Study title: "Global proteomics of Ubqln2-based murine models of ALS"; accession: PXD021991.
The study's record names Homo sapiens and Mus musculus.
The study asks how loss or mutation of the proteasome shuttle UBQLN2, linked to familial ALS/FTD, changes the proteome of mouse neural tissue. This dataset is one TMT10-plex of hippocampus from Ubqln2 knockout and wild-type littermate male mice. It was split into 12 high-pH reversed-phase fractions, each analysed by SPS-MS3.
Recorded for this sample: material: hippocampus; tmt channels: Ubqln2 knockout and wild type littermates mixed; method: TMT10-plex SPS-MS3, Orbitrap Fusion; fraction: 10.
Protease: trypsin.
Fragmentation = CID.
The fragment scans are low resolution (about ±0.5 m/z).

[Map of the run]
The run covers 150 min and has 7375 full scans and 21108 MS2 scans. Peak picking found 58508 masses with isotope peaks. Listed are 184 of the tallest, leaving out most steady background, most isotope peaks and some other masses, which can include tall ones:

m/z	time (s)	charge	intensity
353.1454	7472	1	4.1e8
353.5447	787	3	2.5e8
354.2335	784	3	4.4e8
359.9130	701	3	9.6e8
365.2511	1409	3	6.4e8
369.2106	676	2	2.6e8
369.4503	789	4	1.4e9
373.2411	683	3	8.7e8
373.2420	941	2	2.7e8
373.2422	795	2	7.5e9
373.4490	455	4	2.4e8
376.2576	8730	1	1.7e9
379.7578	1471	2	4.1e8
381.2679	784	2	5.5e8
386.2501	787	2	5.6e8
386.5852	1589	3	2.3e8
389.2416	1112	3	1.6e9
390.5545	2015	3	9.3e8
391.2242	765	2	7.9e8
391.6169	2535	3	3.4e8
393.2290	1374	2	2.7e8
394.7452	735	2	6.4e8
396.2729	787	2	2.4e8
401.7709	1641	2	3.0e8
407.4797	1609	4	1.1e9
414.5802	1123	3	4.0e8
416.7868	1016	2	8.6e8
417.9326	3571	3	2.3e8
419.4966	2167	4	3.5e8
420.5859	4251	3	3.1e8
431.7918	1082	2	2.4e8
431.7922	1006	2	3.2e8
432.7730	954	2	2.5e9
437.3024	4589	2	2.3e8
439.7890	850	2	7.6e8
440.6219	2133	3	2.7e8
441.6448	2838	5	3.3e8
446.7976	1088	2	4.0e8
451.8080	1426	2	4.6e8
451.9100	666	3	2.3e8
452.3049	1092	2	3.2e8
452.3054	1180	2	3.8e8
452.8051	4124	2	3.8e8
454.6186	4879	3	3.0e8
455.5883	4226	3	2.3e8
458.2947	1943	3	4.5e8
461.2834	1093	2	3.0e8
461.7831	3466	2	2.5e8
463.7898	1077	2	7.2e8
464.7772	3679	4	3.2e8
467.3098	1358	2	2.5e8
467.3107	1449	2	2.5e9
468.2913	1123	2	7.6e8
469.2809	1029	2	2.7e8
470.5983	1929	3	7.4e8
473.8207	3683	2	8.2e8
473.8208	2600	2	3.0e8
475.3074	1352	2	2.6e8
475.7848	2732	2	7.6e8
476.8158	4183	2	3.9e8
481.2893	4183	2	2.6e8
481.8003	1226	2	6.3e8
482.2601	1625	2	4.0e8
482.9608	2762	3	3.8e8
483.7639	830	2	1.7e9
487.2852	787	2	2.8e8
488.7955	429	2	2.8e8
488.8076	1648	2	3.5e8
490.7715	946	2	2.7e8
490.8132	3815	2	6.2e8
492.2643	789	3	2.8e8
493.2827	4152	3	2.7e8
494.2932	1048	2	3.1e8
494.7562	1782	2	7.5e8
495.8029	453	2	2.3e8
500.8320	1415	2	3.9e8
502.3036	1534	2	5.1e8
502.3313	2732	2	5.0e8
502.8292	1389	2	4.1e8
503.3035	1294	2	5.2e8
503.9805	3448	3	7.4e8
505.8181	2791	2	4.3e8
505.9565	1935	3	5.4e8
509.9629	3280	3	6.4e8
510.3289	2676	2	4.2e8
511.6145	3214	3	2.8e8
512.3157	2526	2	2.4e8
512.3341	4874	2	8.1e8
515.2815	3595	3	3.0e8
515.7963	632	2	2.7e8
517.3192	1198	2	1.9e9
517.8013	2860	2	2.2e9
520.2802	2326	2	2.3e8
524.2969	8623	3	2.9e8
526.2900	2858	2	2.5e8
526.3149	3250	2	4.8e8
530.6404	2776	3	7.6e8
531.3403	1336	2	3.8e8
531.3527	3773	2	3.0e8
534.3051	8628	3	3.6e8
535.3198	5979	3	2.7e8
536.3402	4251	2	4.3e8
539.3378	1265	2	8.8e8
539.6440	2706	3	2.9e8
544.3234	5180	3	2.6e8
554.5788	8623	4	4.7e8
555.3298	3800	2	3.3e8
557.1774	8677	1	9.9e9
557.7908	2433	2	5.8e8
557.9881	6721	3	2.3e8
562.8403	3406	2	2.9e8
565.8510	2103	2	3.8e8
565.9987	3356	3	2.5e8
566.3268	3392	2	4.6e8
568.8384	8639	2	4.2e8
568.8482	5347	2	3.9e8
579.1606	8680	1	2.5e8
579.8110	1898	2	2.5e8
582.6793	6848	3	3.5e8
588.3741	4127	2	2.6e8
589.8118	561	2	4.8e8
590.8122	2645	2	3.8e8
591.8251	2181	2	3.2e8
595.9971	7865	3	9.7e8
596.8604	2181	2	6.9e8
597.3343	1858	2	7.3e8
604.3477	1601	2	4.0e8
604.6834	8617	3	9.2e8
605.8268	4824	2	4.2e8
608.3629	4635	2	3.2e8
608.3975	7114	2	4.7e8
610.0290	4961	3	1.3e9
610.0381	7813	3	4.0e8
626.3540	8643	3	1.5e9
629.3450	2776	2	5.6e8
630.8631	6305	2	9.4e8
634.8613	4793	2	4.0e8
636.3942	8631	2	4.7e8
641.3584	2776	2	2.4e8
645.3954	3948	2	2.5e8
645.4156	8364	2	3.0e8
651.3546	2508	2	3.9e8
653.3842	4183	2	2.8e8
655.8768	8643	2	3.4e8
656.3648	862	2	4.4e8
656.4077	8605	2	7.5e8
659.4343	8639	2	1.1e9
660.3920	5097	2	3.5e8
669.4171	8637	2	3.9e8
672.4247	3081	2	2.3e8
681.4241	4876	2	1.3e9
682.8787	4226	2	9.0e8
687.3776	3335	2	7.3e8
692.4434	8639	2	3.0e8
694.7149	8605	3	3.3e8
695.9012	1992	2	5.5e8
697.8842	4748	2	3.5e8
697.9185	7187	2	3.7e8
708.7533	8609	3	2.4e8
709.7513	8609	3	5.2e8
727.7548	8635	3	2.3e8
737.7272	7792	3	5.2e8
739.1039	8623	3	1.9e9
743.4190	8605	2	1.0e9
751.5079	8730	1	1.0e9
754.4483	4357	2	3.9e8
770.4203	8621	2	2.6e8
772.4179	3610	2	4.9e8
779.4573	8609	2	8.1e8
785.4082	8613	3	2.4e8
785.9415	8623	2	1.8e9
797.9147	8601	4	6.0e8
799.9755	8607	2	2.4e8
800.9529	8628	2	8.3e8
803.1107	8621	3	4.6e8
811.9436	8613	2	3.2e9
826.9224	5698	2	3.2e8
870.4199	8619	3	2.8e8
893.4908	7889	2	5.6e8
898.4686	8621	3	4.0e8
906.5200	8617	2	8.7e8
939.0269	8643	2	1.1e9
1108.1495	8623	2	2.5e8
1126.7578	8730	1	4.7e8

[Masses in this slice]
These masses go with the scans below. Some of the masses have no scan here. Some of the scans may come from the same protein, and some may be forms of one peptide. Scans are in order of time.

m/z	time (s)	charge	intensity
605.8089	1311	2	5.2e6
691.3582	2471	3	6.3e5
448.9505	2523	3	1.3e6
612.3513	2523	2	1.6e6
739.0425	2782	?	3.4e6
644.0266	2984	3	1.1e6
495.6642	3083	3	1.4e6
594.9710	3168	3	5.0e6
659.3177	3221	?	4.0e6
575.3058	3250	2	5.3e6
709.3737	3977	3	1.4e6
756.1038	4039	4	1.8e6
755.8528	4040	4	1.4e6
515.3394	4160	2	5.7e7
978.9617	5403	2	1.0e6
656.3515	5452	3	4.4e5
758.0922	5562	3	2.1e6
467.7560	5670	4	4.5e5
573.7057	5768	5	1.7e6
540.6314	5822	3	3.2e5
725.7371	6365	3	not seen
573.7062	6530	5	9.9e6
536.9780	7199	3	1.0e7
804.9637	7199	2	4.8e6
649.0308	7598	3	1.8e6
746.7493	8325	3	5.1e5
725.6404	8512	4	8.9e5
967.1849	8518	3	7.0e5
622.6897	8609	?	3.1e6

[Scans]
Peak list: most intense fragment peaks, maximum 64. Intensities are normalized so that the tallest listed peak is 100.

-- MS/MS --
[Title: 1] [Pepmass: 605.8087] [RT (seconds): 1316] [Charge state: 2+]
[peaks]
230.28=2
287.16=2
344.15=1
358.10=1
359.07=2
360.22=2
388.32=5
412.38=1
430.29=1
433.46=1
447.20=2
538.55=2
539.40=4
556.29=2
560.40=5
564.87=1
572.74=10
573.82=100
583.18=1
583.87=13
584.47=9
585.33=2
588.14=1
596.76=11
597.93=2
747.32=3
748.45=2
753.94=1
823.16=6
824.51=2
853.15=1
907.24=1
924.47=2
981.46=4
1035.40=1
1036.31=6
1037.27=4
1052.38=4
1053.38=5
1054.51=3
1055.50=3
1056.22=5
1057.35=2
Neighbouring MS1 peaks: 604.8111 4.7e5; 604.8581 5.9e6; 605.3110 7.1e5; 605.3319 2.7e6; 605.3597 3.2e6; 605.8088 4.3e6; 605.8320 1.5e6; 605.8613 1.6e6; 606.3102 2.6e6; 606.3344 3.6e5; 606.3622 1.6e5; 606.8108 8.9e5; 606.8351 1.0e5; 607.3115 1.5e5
Proposed sequence: (tmt)-GTPVYC(cam)ER
Assignment confidence: 99%
From: Jouberin (Ahi1, Q8K3E5)
Assignments:
596.76: p-H2O++
584.47: b4+
823.16: y6+
1036.31: b7+
388.32: b2+
1037.27: b7+ isotope
747.32: b5+
360.22: a2+
556.29: a4+
287.16: b1+
585.33: b4+ isotope

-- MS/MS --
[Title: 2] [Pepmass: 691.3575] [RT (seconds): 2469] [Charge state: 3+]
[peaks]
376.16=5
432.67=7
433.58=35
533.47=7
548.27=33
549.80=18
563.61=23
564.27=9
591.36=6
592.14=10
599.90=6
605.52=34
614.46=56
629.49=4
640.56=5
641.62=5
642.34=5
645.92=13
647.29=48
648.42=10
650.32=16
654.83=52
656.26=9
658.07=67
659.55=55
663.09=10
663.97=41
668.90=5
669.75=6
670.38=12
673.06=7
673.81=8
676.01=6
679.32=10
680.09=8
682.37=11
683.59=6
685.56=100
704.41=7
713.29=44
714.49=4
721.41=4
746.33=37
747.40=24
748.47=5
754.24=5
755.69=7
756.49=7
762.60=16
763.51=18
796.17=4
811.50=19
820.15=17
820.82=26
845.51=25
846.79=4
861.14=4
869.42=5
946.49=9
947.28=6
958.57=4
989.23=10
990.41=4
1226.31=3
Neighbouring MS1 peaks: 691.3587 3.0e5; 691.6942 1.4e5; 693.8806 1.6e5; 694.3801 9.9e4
Proposed sequence: (tmt)-C(cam)QGGN(deam)NAGHTVVVDGK(tmt)
Assignment confidence: 70%
Other possibilities: (tmt)-C(cam)Q(deam)GGNNAGHTVVVDGK(tmt) (25%)
These differ only in where the modification sits.
From: Adenylosuccinate synthetase isozyme 1 (Adss1, P28650)
Assignments (best match):
685.56: p-H2O+++
614.46: b10++
647.29: y4+
713.29: b12++
746.33: y5+
548.27: y3+
820.82: b14++
845.51: y6+
563.61: b9++
811.50: b14-H2O++
648.42: y4+ isotope
989.23: b8+
946.49: y7+
376.16: y1+
990.41: b8+ isotope
629.49: y4-H2O+

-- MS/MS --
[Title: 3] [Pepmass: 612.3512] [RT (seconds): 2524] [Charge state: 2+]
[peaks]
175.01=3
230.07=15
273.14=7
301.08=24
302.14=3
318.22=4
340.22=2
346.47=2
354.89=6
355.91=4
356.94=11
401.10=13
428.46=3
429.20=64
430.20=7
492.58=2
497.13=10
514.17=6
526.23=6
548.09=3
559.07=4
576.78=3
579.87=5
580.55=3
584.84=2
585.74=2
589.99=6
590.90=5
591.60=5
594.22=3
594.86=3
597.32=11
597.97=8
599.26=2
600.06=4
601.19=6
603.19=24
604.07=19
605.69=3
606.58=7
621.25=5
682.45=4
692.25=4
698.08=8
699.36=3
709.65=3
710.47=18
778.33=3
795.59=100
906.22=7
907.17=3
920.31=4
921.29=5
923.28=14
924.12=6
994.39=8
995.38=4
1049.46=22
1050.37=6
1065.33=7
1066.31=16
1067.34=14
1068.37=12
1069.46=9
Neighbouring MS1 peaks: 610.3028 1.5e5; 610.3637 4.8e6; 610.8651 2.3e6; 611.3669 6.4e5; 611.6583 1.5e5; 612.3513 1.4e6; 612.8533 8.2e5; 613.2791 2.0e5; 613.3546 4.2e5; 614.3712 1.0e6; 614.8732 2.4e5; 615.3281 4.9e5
Proposed sequence: (tmt)-AQPPSPLER
Assignment confidence: 99%
From: VPS10 domain-containing receptor SorCS3 (Sorcs3, Q8VI51)
Assignments:
795.59: y7+
429.20: b2+
301.08: b1+
603.19: p-H2O++
1049.46: b8+
710.47: b5+
923.28: y8+
401.10: a2+
497.13: y4-NH3+
430.20: b2+ isotope
273.14: a1+
924.12: y8+ isotope
601.19: y5+
1050.37: b8+ isotope
514.17: y4+
526.23: b3+
692.25: b5-H2O+
920.31: b7+
175.01: y1+
778.33: y7-NH3+

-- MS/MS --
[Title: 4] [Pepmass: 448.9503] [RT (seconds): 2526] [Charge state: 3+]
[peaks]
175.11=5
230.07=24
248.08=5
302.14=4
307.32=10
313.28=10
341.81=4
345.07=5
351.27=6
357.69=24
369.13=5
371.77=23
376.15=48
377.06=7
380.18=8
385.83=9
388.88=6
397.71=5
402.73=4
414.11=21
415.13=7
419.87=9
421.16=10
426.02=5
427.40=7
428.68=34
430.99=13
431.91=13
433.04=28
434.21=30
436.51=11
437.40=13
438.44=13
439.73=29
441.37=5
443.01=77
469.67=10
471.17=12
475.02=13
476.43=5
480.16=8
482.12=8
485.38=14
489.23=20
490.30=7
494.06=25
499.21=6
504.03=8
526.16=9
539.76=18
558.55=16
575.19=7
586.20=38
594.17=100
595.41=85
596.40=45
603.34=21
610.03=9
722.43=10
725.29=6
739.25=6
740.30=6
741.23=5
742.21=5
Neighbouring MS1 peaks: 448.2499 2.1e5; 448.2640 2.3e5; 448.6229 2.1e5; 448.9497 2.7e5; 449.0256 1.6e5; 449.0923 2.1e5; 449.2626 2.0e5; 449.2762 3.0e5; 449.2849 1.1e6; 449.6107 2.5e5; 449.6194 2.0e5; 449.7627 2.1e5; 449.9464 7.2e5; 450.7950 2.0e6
Proposed sequence: (tmt)-RLNENLK(tmt)
Assignment confidence: 98%
From: Serine/threonine-protein kinase Nek1 (Nek1, P51954)
Assignments:
443.01: p-H2O+++
376.15: y1+
428.68: b5++
371.77: b4++
603.34: y3+
489.23: y2+
485.38: b6++
307.32: b3++
419.87: b5-H2O++
480.16: y6++
377.06: y1+ isotope
490.30: y2+ isotope
499.21: b2+
742.21: b4+

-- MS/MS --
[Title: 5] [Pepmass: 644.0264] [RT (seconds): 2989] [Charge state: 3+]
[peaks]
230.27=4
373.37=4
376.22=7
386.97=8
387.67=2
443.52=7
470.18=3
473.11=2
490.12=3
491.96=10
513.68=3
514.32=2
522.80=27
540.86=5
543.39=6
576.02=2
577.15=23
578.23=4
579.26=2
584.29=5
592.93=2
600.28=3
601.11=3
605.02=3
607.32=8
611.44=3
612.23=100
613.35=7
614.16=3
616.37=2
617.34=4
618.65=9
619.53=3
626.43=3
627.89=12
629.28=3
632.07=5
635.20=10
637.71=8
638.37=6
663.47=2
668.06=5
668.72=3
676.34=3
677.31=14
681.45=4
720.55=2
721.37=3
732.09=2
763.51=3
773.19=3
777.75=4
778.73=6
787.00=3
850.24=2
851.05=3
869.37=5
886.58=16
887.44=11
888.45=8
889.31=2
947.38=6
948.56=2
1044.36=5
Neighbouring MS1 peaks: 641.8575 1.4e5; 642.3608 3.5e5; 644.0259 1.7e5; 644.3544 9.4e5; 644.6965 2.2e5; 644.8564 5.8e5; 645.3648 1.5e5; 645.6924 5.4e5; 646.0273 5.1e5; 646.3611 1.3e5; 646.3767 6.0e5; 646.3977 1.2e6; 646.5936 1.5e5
Proposed sequence: (tmt)-EREELPPSSVSNK(tmt)
Assignment confidence: 99%
From: RAB11-binding protein RELCH (Relch, Q148V7)
Assignments:
522.80: y8++
577.15: y3+
886.58: b5+
677.31: b10++
627.89: b9++
887.44: b5+ isotope
635.20: y10-H2O++ or y10-NH3++
491.96: b6++
618.65: b9-H2O++
386.97: b4++
376.22: y1+
947.38: y7+
584.29: b8++
540.86: b7++
1044.36: y8+
578.23: y3+ isotope
763.51: y5+
490.12: y2+
773.19: b4+
676.34: y4+
616.37: a3+
948.56: y7+ isotope

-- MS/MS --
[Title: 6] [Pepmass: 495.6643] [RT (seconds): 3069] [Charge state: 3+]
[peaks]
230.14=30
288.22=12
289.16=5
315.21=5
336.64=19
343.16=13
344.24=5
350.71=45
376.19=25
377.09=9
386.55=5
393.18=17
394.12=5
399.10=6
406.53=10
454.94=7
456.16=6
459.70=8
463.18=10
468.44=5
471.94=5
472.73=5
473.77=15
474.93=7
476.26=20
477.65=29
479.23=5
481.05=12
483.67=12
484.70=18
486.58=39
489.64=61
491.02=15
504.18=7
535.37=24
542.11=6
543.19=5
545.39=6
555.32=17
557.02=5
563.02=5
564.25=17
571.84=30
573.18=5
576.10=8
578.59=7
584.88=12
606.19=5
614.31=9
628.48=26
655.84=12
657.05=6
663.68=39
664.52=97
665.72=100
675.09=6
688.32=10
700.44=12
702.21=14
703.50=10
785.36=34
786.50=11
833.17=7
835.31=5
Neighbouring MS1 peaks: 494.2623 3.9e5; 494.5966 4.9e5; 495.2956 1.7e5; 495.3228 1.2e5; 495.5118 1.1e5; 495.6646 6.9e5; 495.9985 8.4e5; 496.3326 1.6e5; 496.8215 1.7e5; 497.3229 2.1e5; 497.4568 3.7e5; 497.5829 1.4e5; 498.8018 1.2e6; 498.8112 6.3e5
Proposed sequence: (tmt)-LK(tmt)PPSQK(tmt)
Assignment confidence: 90%
From: Leucine zipper putative tumor suppressor 1 (Lzts1, P60853)
Assignments:
489.64: p-H2O+++
350.71: b2++
785.36: y5+
571.84: y6++
376.19: y1+
393.18: y5++
555.32: b6++
343.16: b1+
700.44: b2+
786.50: y5+ isotope
688.32: y4+
377.09: y1+ isotope
504.18: y2+
315.21: a1+

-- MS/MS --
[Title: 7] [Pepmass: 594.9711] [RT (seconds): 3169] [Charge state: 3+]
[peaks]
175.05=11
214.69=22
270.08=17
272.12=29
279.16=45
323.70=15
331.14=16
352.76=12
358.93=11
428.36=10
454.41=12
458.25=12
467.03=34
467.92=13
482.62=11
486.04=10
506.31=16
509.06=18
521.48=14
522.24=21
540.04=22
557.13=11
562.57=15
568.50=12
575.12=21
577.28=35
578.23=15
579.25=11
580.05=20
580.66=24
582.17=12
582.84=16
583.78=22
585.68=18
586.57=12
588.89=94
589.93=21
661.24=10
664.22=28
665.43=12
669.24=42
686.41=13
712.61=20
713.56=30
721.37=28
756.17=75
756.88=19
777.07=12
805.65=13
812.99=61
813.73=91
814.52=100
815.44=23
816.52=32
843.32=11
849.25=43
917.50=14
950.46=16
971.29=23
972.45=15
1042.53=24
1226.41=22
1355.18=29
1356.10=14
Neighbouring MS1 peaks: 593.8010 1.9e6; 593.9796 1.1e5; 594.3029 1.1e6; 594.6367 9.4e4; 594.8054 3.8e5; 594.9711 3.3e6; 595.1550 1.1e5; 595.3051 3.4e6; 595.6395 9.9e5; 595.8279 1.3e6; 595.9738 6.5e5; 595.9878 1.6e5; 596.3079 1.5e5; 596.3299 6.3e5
Proposed sequence: (tmt)-EFASGQTFEERPR
Assignment confidence: 99%
From: Leucine zipper putative tumor suppressor 1 (Lzts1, P60853)
Assignments:
588.89: p-H2O+++
756.17: b11++
279.16: y4++
849.25: b6+
669.24: b10-H2O++ or y5-NH3+
577.28: b3+
272.12: y2+
664.22: b4+
721.37: b5+
1226.41: b9+
214.69: y3++
712.61: y12++
950.46: b7+
506.31: b2+
331.14: a1+
578.23: b3+ isotope
686.41: y5+
358.93: b1+
175.05: y1+
557.13: y4+
428.36: y3+

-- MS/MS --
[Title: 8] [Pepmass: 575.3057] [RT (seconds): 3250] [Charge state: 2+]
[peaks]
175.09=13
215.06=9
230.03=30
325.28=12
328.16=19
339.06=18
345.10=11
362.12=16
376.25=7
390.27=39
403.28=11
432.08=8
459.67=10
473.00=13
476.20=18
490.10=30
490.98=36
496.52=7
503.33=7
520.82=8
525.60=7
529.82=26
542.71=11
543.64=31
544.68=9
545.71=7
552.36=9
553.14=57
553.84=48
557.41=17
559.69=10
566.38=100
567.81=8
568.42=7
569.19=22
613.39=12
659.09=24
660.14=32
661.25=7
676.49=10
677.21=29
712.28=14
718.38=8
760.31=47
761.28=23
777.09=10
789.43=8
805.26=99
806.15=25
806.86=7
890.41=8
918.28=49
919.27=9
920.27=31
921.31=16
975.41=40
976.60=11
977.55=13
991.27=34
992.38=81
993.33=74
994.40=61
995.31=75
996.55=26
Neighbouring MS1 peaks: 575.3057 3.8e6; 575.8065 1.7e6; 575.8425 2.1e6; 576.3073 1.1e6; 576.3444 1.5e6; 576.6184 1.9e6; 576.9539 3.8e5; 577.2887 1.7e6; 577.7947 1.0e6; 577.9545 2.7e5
Proposed sequence: (tmt)-C(cam)TWQLGR
Assignment confidence: 98%
From: Cystathionine beta-synthase (Cbs, Q91WT9)
Assignments:
566.38: p-H2O++
805.26: b4+
918.28: b5+
760.31: y6+
975.41: b6+
390.27: b1+
490.98: b2+
677.21: b3+
806.15: b4+ isotope
659.09: y5+ or b3-H2O+
761.28: y6+ isotope
328.16: y3-NH3+
362.12: a1+
473.00: y4+ or b2-H2O+
175.09: y1+
976.60: b6+ isotope
345.10: y3+
919.27: b5+ isotope
215.06: y2-NH3+
890.41: a5+

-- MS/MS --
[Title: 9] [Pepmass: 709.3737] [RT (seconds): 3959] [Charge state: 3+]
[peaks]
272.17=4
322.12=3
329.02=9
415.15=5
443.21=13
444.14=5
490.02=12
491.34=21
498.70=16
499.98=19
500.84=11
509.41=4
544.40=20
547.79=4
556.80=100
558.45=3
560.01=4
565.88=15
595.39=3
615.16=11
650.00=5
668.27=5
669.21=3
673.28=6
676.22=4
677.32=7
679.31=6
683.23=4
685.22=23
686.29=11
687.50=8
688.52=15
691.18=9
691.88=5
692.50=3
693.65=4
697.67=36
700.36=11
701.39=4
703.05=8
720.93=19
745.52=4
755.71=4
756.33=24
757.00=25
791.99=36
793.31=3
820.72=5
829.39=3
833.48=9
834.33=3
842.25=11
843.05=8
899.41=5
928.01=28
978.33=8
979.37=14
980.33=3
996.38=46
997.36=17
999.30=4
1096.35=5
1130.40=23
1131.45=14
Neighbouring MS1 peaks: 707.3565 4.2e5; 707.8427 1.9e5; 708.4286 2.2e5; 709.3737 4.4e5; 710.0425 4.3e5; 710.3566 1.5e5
Proposed sequence: (tmt)-GGSEPATSTLPAAAAATNGPR
Assignment confidence: 99%
From: Ras-related protein Rab-26 (Rab26, Q504M8)
Assignments:
556.80: b10-H2O++
996.38: y11+
791.99: b16++
928.01: b19++
756.33: b15++
685.22: b13++
1130.40: b10+
544.40: y5+
720.93: b14++
997.36: y11+ isotope
498.70: y11++
565.88: b10++
979.37: y11-NH3+
1131.45: b10+ isotope
443.21: y4+
700.36: y15++ or a6+
842.25: b17++
615.16: y6+
329.02: y3+
833.48: b17-H2O++
668.27: y7-H2O+
444.14: y4+ isotope
272.17: y2+
980.33: y11-NH3+ isotope
829.39: b7+

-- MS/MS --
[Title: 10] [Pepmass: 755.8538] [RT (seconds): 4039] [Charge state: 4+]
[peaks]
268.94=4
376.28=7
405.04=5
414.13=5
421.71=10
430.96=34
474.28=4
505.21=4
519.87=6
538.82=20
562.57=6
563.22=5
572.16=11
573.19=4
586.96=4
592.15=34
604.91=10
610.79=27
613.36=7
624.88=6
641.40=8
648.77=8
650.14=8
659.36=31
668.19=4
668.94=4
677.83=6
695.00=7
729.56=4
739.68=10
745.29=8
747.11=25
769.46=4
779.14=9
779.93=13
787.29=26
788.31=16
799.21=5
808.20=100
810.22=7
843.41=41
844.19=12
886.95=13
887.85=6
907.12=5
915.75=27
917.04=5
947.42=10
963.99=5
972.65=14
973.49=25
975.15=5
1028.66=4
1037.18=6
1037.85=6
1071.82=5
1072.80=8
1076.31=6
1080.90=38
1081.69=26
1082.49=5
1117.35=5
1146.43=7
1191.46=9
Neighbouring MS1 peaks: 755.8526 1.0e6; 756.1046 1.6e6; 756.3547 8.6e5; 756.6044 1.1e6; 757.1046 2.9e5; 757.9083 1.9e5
Proposed sequence: (tmt)-PSGTSQC(cam)EDGSAGGFQHLDMHSEK(tmt)
Assignment confidence: 99%
From: Cystathionine beta-synthase (Cbs, Q91WT9)
Assignments:
808.20: y12++
843.41: y13++
1080.90: b19++
430.96: y5++
592.15: y3+
659.36: b5+
610.79: y15+++
915.75: y15++
787.29: b6+
538.82: b8++ or y12+++
788.31: b6+ isotope
972.65: y16++
886.95: y14++
572.16: b4+
947.42: b7+
1191.46: b9+
641.40: b5-H2O+
376.28: y1+
613.36: y8++
1146.43: b20++
1076.31: b8+
414.13: b2+
1117.35: y18++
573.19: b4+ isotope
505.21: y2+

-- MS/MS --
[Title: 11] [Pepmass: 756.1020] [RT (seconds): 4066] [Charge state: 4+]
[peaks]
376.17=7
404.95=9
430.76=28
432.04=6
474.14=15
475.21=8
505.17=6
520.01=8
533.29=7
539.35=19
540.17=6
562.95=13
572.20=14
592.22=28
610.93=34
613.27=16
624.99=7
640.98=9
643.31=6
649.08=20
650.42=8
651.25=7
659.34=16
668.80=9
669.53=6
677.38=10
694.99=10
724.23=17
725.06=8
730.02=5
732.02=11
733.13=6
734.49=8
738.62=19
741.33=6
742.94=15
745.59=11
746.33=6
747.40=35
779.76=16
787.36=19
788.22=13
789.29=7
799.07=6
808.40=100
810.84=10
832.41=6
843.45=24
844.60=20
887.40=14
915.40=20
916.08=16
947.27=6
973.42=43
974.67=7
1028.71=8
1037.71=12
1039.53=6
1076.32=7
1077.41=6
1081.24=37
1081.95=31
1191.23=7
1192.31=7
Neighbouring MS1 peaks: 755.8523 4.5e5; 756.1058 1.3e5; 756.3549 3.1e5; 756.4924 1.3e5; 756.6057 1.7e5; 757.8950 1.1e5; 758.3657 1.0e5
Proposed sequence: (tmt)-PSGTSQC(cam)EDGSAGGFQHLDMHSEK(tmt) at M+1
Assignment confidence: 60%
Other possibilities: (tmt)-PSGTSQC(cam)EDGSAGGFQ(deam)HLDMHSEK(tmt) (20%); (tmt)-PSGTSQ(deam)C(cam)EDGSAGGFQHLDMHSEK(tmt) (5%)
From: Cystathionine beta-synthase (Cbs, Q91WT9)
Assignments (best match):
973.42: y16++
1081.24: b19++
610.93: y15+++
592.22: y3+
430.76: y5++
843.45: y13++
649.08: y16+++
915.40: y15++
787.36: b6+
613.27: y8++
659.34: b5+
887.40: y14++
572.20: b4+
1037.71: y17++
745.59: y18+++
677.38: y9++
694.99: b12-H2O++
1076.32: b8+
376.17: y1+
1077.41: b8+ isotope
947.27: b7+
505.17: y2+

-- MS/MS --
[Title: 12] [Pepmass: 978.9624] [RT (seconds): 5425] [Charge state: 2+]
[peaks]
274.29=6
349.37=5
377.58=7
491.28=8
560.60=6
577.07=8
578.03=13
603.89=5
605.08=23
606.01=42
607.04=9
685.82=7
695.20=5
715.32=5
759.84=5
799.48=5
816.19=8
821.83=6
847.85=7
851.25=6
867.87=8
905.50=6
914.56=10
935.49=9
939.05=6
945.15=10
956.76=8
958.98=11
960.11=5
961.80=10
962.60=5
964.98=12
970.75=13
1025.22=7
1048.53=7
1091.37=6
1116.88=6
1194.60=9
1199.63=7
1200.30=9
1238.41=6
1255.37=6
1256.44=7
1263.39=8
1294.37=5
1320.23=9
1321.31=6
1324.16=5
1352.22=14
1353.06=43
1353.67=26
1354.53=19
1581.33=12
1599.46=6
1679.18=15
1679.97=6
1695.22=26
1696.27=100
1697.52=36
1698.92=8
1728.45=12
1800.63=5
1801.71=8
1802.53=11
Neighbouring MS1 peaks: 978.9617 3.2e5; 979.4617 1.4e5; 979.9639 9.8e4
Proposed sequence: (tmt)-FGGNPGGFGNQGGFGN(deam)SR
Assignment confidence: 35%
Other possibilities: (tmt)-FGGNPGGFGNQ(deam)GGFGNSR (30%); (tmt)-FGGNPGGFGN(deam)QGGFGNSR (20%)
These differ only in where the modification sits.
From: TAR DNA-binding protein 43 (Tardbp, Q921F2)
Assignments (best match):
1353.06: y14+
935.49: a8+
491.28: b3+
799.48: b7-NH3+
695.20: y7+
349.37: a1+

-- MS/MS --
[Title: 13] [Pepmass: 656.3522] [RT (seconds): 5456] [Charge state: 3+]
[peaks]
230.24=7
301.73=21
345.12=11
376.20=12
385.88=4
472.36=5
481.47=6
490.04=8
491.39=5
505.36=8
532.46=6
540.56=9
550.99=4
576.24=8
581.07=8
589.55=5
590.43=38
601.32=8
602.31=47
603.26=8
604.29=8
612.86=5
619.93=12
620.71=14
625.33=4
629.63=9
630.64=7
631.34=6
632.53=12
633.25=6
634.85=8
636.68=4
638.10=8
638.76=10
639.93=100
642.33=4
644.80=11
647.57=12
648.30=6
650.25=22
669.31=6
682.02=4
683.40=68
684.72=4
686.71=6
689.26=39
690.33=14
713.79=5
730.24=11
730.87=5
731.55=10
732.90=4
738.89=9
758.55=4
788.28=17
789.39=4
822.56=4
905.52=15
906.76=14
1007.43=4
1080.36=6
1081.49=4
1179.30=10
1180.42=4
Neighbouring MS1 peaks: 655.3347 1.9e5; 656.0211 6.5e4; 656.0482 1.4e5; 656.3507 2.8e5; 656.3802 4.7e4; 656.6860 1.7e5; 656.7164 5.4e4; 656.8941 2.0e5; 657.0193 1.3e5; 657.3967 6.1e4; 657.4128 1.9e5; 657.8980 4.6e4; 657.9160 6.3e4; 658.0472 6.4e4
Proposed sequence: (tmt)-YLSGEEN(deam)GVVSPEK(tmt)
Assignment confidence: 95%
From: 1-phosphatidylinositol 4,5-bisphosphate phosphodiesterase beta-1 (Plcb1, Q9Z1B3)
Assignments:
639.93: b10++
683.40: b11++
602.31: y3+
689.26: y4+
590.43: b9++
650.25: b4+
301.73: y3++
788.28: y5+ or y13++
690.33: y4+ isotope
376.20: y1+
345.12: y4++
731.55: y12++
540.56: b8++
505.36: y2+
603.26: y3+ isotope
1080.36: b8+
1081.49: b8+ isotope

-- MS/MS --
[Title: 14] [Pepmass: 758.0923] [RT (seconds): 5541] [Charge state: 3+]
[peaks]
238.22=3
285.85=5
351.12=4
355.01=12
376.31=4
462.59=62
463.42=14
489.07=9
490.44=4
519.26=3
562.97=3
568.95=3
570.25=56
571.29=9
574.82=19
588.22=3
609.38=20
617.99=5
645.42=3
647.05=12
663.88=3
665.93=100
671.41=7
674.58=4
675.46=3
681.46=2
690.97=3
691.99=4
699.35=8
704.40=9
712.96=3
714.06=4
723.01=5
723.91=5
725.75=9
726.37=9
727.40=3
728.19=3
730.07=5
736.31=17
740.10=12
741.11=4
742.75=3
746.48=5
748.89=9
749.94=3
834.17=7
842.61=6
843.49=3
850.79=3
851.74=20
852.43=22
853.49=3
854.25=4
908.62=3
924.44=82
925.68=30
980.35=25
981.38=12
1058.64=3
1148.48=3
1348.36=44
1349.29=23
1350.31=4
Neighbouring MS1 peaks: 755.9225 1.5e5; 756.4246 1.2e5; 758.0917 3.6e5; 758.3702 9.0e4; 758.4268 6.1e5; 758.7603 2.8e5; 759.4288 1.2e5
Proposed sequence: (tmt)-SATPPPAEPASLPQEPPK(tmt)
Assignment confidence: 99%
From: Ras GTPase-activating protein-binding protein 2 (G3bp2, P97379)
Assignments:
665.93: b12-H2O++
924.44: y6+
462.59: y6++
570.25: y3+
1348.36: b12+
980.35: b8+
1349.29: b12+ isotope
852.43: b15++
609.38: b11-H2O++
574.82: b10++
981.38: b8+ isotope
647.05: y10++
489.07: b3+
571.29: y3+ isotope
699.35: y4+
376.31: y1+
519.26: y7++
1148.48: b10+

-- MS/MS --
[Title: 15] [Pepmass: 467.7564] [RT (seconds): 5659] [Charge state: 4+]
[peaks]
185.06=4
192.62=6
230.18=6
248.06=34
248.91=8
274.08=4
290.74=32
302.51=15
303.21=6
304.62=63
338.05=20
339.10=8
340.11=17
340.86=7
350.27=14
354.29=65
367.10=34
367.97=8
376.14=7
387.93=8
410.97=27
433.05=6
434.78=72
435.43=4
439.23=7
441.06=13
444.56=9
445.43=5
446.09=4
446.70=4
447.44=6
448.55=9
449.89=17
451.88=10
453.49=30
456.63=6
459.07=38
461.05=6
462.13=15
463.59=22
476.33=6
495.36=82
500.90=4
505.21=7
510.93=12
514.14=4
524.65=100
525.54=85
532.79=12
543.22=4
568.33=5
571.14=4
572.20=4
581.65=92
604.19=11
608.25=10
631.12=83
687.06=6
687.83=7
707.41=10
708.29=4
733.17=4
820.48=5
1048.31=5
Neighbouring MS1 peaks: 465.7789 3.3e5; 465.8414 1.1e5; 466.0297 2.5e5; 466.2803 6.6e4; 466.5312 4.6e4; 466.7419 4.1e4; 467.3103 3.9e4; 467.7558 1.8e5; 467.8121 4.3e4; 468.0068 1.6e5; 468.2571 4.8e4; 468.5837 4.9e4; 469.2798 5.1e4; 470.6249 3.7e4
Proposed sequence: (tmt)-HQLVLPAFEHEYR
Assignment confidence: 99%
From: mRNA (2'-O-methyladenosine-N(6)-)-methyltransferase (Pcif1, P59114)
Assignments:
524.65: y8++
581.65: y9++
631.12: y10++
354.29: b4++
304.62: b3++
459.07: b6++
248.06: b2++
367.10: b1+
410.97: b5++
338.05: y2+
302.51: y4++
350.27: y8+++
441.06: y6++
510.93: b11+++
604.19: y4+
608.25: b3+
707.41: b4+
367.97: b1+ isotope
476.33: y7++
820.48: b5+
568.33: b8++
1048.31: y8+
733.17: y5+
708.29: b4+ isotope

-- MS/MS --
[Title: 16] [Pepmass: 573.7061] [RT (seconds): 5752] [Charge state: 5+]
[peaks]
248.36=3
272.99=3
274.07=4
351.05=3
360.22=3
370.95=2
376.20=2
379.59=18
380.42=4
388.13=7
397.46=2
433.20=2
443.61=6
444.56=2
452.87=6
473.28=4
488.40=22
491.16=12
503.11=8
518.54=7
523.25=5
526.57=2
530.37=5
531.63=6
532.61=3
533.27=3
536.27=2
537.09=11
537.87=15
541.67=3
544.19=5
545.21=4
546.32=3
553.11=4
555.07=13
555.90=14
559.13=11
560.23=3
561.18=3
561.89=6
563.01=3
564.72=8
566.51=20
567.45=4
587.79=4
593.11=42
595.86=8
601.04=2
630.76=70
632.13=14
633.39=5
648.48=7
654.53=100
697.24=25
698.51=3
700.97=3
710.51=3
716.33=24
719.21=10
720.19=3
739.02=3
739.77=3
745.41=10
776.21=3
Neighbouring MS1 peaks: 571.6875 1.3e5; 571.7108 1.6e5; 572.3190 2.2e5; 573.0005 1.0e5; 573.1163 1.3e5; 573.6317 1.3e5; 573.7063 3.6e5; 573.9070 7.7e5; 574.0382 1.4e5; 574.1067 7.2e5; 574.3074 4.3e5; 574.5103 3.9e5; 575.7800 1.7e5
Proposed sequence: unidentified

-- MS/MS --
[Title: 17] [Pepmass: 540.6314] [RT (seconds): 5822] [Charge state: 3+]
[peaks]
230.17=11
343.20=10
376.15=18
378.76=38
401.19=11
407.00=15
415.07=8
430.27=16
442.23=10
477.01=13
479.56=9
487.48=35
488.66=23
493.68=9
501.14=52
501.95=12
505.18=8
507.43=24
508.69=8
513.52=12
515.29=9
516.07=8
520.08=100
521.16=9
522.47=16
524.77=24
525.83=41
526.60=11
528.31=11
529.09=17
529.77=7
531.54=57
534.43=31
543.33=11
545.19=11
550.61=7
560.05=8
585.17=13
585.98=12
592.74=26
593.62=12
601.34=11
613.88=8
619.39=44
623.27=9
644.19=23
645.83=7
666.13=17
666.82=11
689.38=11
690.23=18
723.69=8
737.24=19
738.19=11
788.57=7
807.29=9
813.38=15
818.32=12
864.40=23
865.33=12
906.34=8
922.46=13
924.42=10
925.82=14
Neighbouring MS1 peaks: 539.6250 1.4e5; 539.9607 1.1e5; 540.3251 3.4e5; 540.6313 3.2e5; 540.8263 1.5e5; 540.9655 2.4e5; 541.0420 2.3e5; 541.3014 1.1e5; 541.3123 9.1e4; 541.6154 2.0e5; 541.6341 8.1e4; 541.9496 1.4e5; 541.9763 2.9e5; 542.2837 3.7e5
Proposed sequence: (tmt)-TVDVYGHVTLMR
Assignment confidence: 99%
From: Receptor-type tyrosine-protein phosphatase S (Ptprs, B0V2N1)
Assignments:
520.08: y4+
501.14: b7++
619.39: y5+
378.76: y6++
534.43: p-H2O+++
864.40: b6+
644.19: b4+
430.27: b2+
813.38: y7+
865.33: b6+ isotope
601.34: b9++ or y5-H2O+
545.19: b3+
401.19: y3-H2O+
807.29: b5+
521.16: y4+ isotope
723.69: b11++
550.61: b8++
645.83: y11++

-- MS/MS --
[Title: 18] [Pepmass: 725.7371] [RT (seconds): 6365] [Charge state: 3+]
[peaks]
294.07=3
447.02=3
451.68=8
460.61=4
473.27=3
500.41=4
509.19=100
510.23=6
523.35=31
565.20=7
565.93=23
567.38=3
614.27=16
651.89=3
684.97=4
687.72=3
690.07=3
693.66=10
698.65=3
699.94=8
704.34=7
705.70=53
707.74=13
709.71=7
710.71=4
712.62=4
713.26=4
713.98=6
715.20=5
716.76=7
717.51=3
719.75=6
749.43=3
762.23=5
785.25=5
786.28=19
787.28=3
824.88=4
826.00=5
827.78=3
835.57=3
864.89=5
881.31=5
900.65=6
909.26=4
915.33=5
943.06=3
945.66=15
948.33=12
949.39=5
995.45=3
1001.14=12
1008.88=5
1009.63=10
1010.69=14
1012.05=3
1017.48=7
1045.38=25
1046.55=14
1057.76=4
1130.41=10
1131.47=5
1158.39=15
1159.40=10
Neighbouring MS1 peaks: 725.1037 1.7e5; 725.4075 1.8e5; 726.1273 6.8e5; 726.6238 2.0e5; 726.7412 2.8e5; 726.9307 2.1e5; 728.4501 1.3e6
Proposed sequence: (tmt)-K(tmt)WEDLPPQAQSYVR
Assignment confidence: 85%
From: Adenylosuccinate synthetase isozyme 1 (Adss1, P28650)
Assignments:
509.19: b4++
523.35: y9++
1045.38: y9+
565.93: b5++
786.28: y13-NH3++ or y13-H2O++
614.27: b6++
1158.39: y10+
1046.55: y9+ isotope
1001.14: b13++
948.33: y8+
1159.40: y10+ isotope
1130.41: b5+
451.68: b3++
1017.48: b4+
949.39: y8+ isotope
1131.47: b5+ isotope
294.07: b1++

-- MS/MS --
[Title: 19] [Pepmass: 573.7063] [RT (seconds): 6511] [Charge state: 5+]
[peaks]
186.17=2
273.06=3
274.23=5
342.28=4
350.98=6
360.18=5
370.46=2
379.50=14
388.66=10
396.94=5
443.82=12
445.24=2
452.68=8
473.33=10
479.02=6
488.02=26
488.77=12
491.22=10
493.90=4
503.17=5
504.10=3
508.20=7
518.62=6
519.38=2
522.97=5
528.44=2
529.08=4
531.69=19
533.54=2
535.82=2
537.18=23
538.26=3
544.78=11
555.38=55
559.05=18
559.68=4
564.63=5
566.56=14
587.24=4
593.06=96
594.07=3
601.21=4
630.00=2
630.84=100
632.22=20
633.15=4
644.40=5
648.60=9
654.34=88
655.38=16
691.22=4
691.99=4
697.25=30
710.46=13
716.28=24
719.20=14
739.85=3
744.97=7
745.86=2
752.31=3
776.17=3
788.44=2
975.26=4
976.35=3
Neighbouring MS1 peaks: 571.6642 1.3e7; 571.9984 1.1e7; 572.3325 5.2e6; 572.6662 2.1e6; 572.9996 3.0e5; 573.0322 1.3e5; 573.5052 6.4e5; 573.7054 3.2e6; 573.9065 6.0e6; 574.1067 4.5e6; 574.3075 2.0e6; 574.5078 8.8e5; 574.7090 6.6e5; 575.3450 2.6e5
Proposed sequence: unknown

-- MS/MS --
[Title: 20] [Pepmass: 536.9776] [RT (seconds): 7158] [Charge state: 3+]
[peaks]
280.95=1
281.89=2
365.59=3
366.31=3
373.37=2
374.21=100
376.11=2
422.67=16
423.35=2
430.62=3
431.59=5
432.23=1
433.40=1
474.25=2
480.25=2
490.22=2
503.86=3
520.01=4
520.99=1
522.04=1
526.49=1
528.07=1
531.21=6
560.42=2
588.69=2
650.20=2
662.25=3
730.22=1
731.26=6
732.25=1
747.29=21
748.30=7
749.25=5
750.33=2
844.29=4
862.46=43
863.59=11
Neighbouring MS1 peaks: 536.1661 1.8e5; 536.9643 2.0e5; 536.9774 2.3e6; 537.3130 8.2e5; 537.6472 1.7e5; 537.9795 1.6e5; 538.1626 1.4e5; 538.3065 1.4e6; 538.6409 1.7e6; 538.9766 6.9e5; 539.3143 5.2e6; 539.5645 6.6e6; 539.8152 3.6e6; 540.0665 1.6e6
Proposed sequence: (tmt)-FITASLPC(cam)NK(tmt)
Assignment confidence: 99%
From: Receptor-type tyrosine-protein phosphatase S (Ptprs, B0V2N1)
Assignments:
374.21: y4++
862.46: b6+
747.29: y4+
422.67: b6-H2O++
863.59: b6+ isotope
748.30: y4+ isotope
731.26: b5-H2O+
431.59: b6++
430.62: y5++
366.31: b5-H2O++
662.25: b4+
376.11: y1+
732.25: b5-H2O+ isotope

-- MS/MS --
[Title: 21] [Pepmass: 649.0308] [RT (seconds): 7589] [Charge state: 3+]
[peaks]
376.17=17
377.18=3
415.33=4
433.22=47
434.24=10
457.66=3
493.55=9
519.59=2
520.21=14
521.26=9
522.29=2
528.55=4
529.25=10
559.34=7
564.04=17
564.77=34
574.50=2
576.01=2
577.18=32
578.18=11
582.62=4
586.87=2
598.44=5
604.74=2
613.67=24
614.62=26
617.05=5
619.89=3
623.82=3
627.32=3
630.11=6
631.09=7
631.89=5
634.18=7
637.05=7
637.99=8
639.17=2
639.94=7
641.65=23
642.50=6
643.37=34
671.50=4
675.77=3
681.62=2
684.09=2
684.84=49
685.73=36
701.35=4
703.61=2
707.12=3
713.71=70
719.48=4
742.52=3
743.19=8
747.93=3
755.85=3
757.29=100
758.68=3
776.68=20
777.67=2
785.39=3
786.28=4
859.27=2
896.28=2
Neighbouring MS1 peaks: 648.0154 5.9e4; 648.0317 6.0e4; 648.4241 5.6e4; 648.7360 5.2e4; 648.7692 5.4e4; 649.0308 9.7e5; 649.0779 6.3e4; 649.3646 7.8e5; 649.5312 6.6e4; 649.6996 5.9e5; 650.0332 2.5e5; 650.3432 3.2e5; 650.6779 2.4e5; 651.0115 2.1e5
Proposed sequence: (tmt)-AAEAAEAAAAAVAAGSGK(tmt)
Assignment confidence: 90%
From: Zinc finger TRAF-type-containing protein 1 (Zftraf1, P0DW87)
Assignments:
757.29: b16++
713.71: b15++
684.84: b14++
433.22: y2+
564.77: b11++
577.18: y4+
613.67: b12++
376.17: y1+
520.21: y3+
578.18: y4+ isotope
529.25: b10++
434.24: y2+ isotope
493.55: b9++
701.35: y6-H2O+
377.18: y1+ isotope

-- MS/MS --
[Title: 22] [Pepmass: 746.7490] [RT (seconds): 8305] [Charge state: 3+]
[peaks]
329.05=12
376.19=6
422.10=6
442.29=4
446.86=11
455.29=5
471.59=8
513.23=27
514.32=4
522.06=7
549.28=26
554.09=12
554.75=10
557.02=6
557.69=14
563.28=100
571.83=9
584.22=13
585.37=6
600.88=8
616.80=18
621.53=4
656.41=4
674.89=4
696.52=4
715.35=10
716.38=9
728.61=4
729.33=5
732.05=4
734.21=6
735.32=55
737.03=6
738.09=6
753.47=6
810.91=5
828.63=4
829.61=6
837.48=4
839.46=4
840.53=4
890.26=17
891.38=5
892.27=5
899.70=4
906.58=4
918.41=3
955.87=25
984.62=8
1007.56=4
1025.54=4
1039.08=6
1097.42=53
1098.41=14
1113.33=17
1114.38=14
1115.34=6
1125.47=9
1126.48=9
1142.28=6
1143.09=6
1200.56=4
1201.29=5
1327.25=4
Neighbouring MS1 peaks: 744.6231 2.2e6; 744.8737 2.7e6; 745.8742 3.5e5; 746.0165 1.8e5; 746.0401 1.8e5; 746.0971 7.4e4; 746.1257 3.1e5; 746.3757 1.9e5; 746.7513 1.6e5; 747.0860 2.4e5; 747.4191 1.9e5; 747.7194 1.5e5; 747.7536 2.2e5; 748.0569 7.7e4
Proposed sequence: (tmt)-GLALPASAQSPSTLDSALGPR
Assignment confidence: 99%
From: Centrosomal protein of 131 kDa (Cep131, Q62036)
Assignments:
563.28: b10++
513.23: y5+
955.87: b18++
1113.33: y11+
557.69: y11++
1114.38: y11+ isotope
584.22: b4+
329.05: y3+
554.09: b10-H2O++
715.35: y7+
1125.47: b10+
600.88: y12++
585.37: b4+ isotope
1200.56: y12+
839.46: b7+
442.29: y4+
514.32: y5+ isotope

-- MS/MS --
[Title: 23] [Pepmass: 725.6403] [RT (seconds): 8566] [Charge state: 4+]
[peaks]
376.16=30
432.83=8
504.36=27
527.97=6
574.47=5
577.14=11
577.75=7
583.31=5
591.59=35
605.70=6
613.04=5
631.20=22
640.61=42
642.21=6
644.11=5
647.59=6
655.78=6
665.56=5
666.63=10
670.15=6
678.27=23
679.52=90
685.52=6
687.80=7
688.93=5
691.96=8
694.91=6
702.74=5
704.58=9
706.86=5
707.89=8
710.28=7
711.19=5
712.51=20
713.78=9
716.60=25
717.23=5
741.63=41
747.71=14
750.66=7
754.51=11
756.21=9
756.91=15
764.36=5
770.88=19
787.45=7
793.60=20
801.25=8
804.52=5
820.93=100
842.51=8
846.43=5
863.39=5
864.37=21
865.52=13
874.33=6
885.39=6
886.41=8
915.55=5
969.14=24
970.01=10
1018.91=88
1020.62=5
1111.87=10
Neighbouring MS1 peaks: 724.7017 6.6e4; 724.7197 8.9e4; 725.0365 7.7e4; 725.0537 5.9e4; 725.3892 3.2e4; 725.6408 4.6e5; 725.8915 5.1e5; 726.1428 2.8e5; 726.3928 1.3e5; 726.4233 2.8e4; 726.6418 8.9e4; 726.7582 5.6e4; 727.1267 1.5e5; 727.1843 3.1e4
Proposed sequence: (tmt)-AEHFATPAVGDSVQPSLVWSSQK(tmt)
Assignment confidence: 99%
From: RAB11-binding protein RELCH (Relch, Q148V7)
Assignments:
1018.91: b18++
376.16: y1+
504.36: y2+
969.14: b17++
678.27: y4+
864.37: y5+
865.52: y5+ isotope
577.14: b9++
1111.87: b19++
756.21: b13++
432.83: y5++
886.41: b6+
605.70: b10++
846.43: y5-H2O+
706.86: b12++

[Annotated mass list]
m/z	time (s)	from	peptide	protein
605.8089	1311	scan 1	(tmt)-GTPVYC(cam)ER	Ahi1
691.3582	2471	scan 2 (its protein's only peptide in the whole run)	(tmt)-C(cam)QGGN(deam)NAGHTVVVDGK(tmt) (site uncertain)	Adss1 (rests on one peptide)
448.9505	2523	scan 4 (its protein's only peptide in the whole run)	(tmt)-RLNENLK(tmt)	Nek1 (rests on one peptide)
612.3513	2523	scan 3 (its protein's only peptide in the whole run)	(tmt)-AQPPSPLER	Sorcs3 (rests on one peptide)
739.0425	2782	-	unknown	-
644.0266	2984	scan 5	(tmt)-EREELPPSSVSNK(tmt)	Relch
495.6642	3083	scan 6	(tmt)-LK(tmt)PPSQK(tmt)	Lzts1
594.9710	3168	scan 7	(tmt)-EFASGQTFEERPR	Lzts1
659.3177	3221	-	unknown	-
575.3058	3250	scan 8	(tmt)-C(cam)TWQLGR	Cbs
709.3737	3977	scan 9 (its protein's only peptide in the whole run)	(tmt)-GGSEPATSTLPAAAAATNGPR	Rab26 (rests on one peptide)
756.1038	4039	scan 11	(tmt)-PSGTSQC(cam)EDGSAGGFQHLDMHSEK(tmt) at M+1 (modification uncertain)	Cbs
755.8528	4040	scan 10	(tmt)-PSGTSQC(cam)EDGSAGGFQHLDMHSEK(tmt)	Cbs
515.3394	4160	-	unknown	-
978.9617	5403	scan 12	(tmt)-FGGNPGGFGNQGGFGN(deam)SR (site uncertain)	Tardbp
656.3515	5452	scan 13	(tmt)-YLSGEEN(deam)GVVSPEK(tmt)	Plcb1
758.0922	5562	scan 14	(tmt)-SATPPPAEPASLPQEPPK(tmt)	G3bp2
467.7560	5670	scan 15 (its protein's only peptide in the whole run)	(tmt)-HQLVLPAFEHEYR	Pcif1 (rests on one peptide)
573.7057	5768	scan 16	unknown	-
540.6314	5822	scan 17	(tmt)-TVDVYGHVTLMR	Ptprs
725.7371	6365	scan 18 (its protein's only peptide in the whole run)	(tmt)-K(tmt)WEDLPPQAQSYVR	Adss1 (rests on one peptide)
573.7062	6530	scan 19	unknown	-
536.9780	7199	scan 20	(tmt)-FITASLPC(cam)NK(tmt)	Ptprs
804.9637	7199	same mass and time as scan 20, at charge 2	(tmt)-FITASLPC(cam)NK(tmt)	Ptprs
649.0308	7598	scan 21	(tmt)-AAEAAEAAAAAVAAGSGK(tmt)	Zftraf1
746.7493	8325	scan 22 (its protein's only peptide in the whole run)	(tmt)-GLALPASAQSPSTLDSALGPR	Cep131 (rests on one peptide)
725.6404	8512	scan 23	(tmt)-AEHFATPAVGDSVQPSLVWSSQK(tmt)	Relch
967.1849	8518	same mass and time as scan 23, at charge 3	(tmt)-AEHFATPAVGDSVQPSLVWSSQK(tmt)	Relch
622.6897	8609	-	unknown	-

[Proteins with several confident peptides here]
- Scans 2 and 18: 2 peptides of Adenylosuccinate synthetase isozyme 1 (Adss1, P28650). These scans cover residues 63-78 and 418-431 of its 457 residues.
- Scans 5 and 23: 2 peptides of RAB11-binding protein RELCH (Relch, Q148V7). These scans cover residues 392-414 and 461-473 of its 1216 residues.
- Scans 6 and 7: 2 peptides of Leucine zipper putative tumor suppressor 1 (Lzts1, P60853). These scans cover residues 288-300 and 315-321 of its 599 residues.
- Scans 8, 10 and 11: 2 peptides of Cystathionine beta-synthase (Cbs, Q91WT9). These scans cover residues 2-25 and 49-55 of its 561 residues.
- Scans 17 and 20: 2 peptides of Receptor-type tyrosine-protein phosphatase S (Ptprs, B0V2N1). These scans cover residues 1573-1584 and 1656-1665 of its 1907 residues.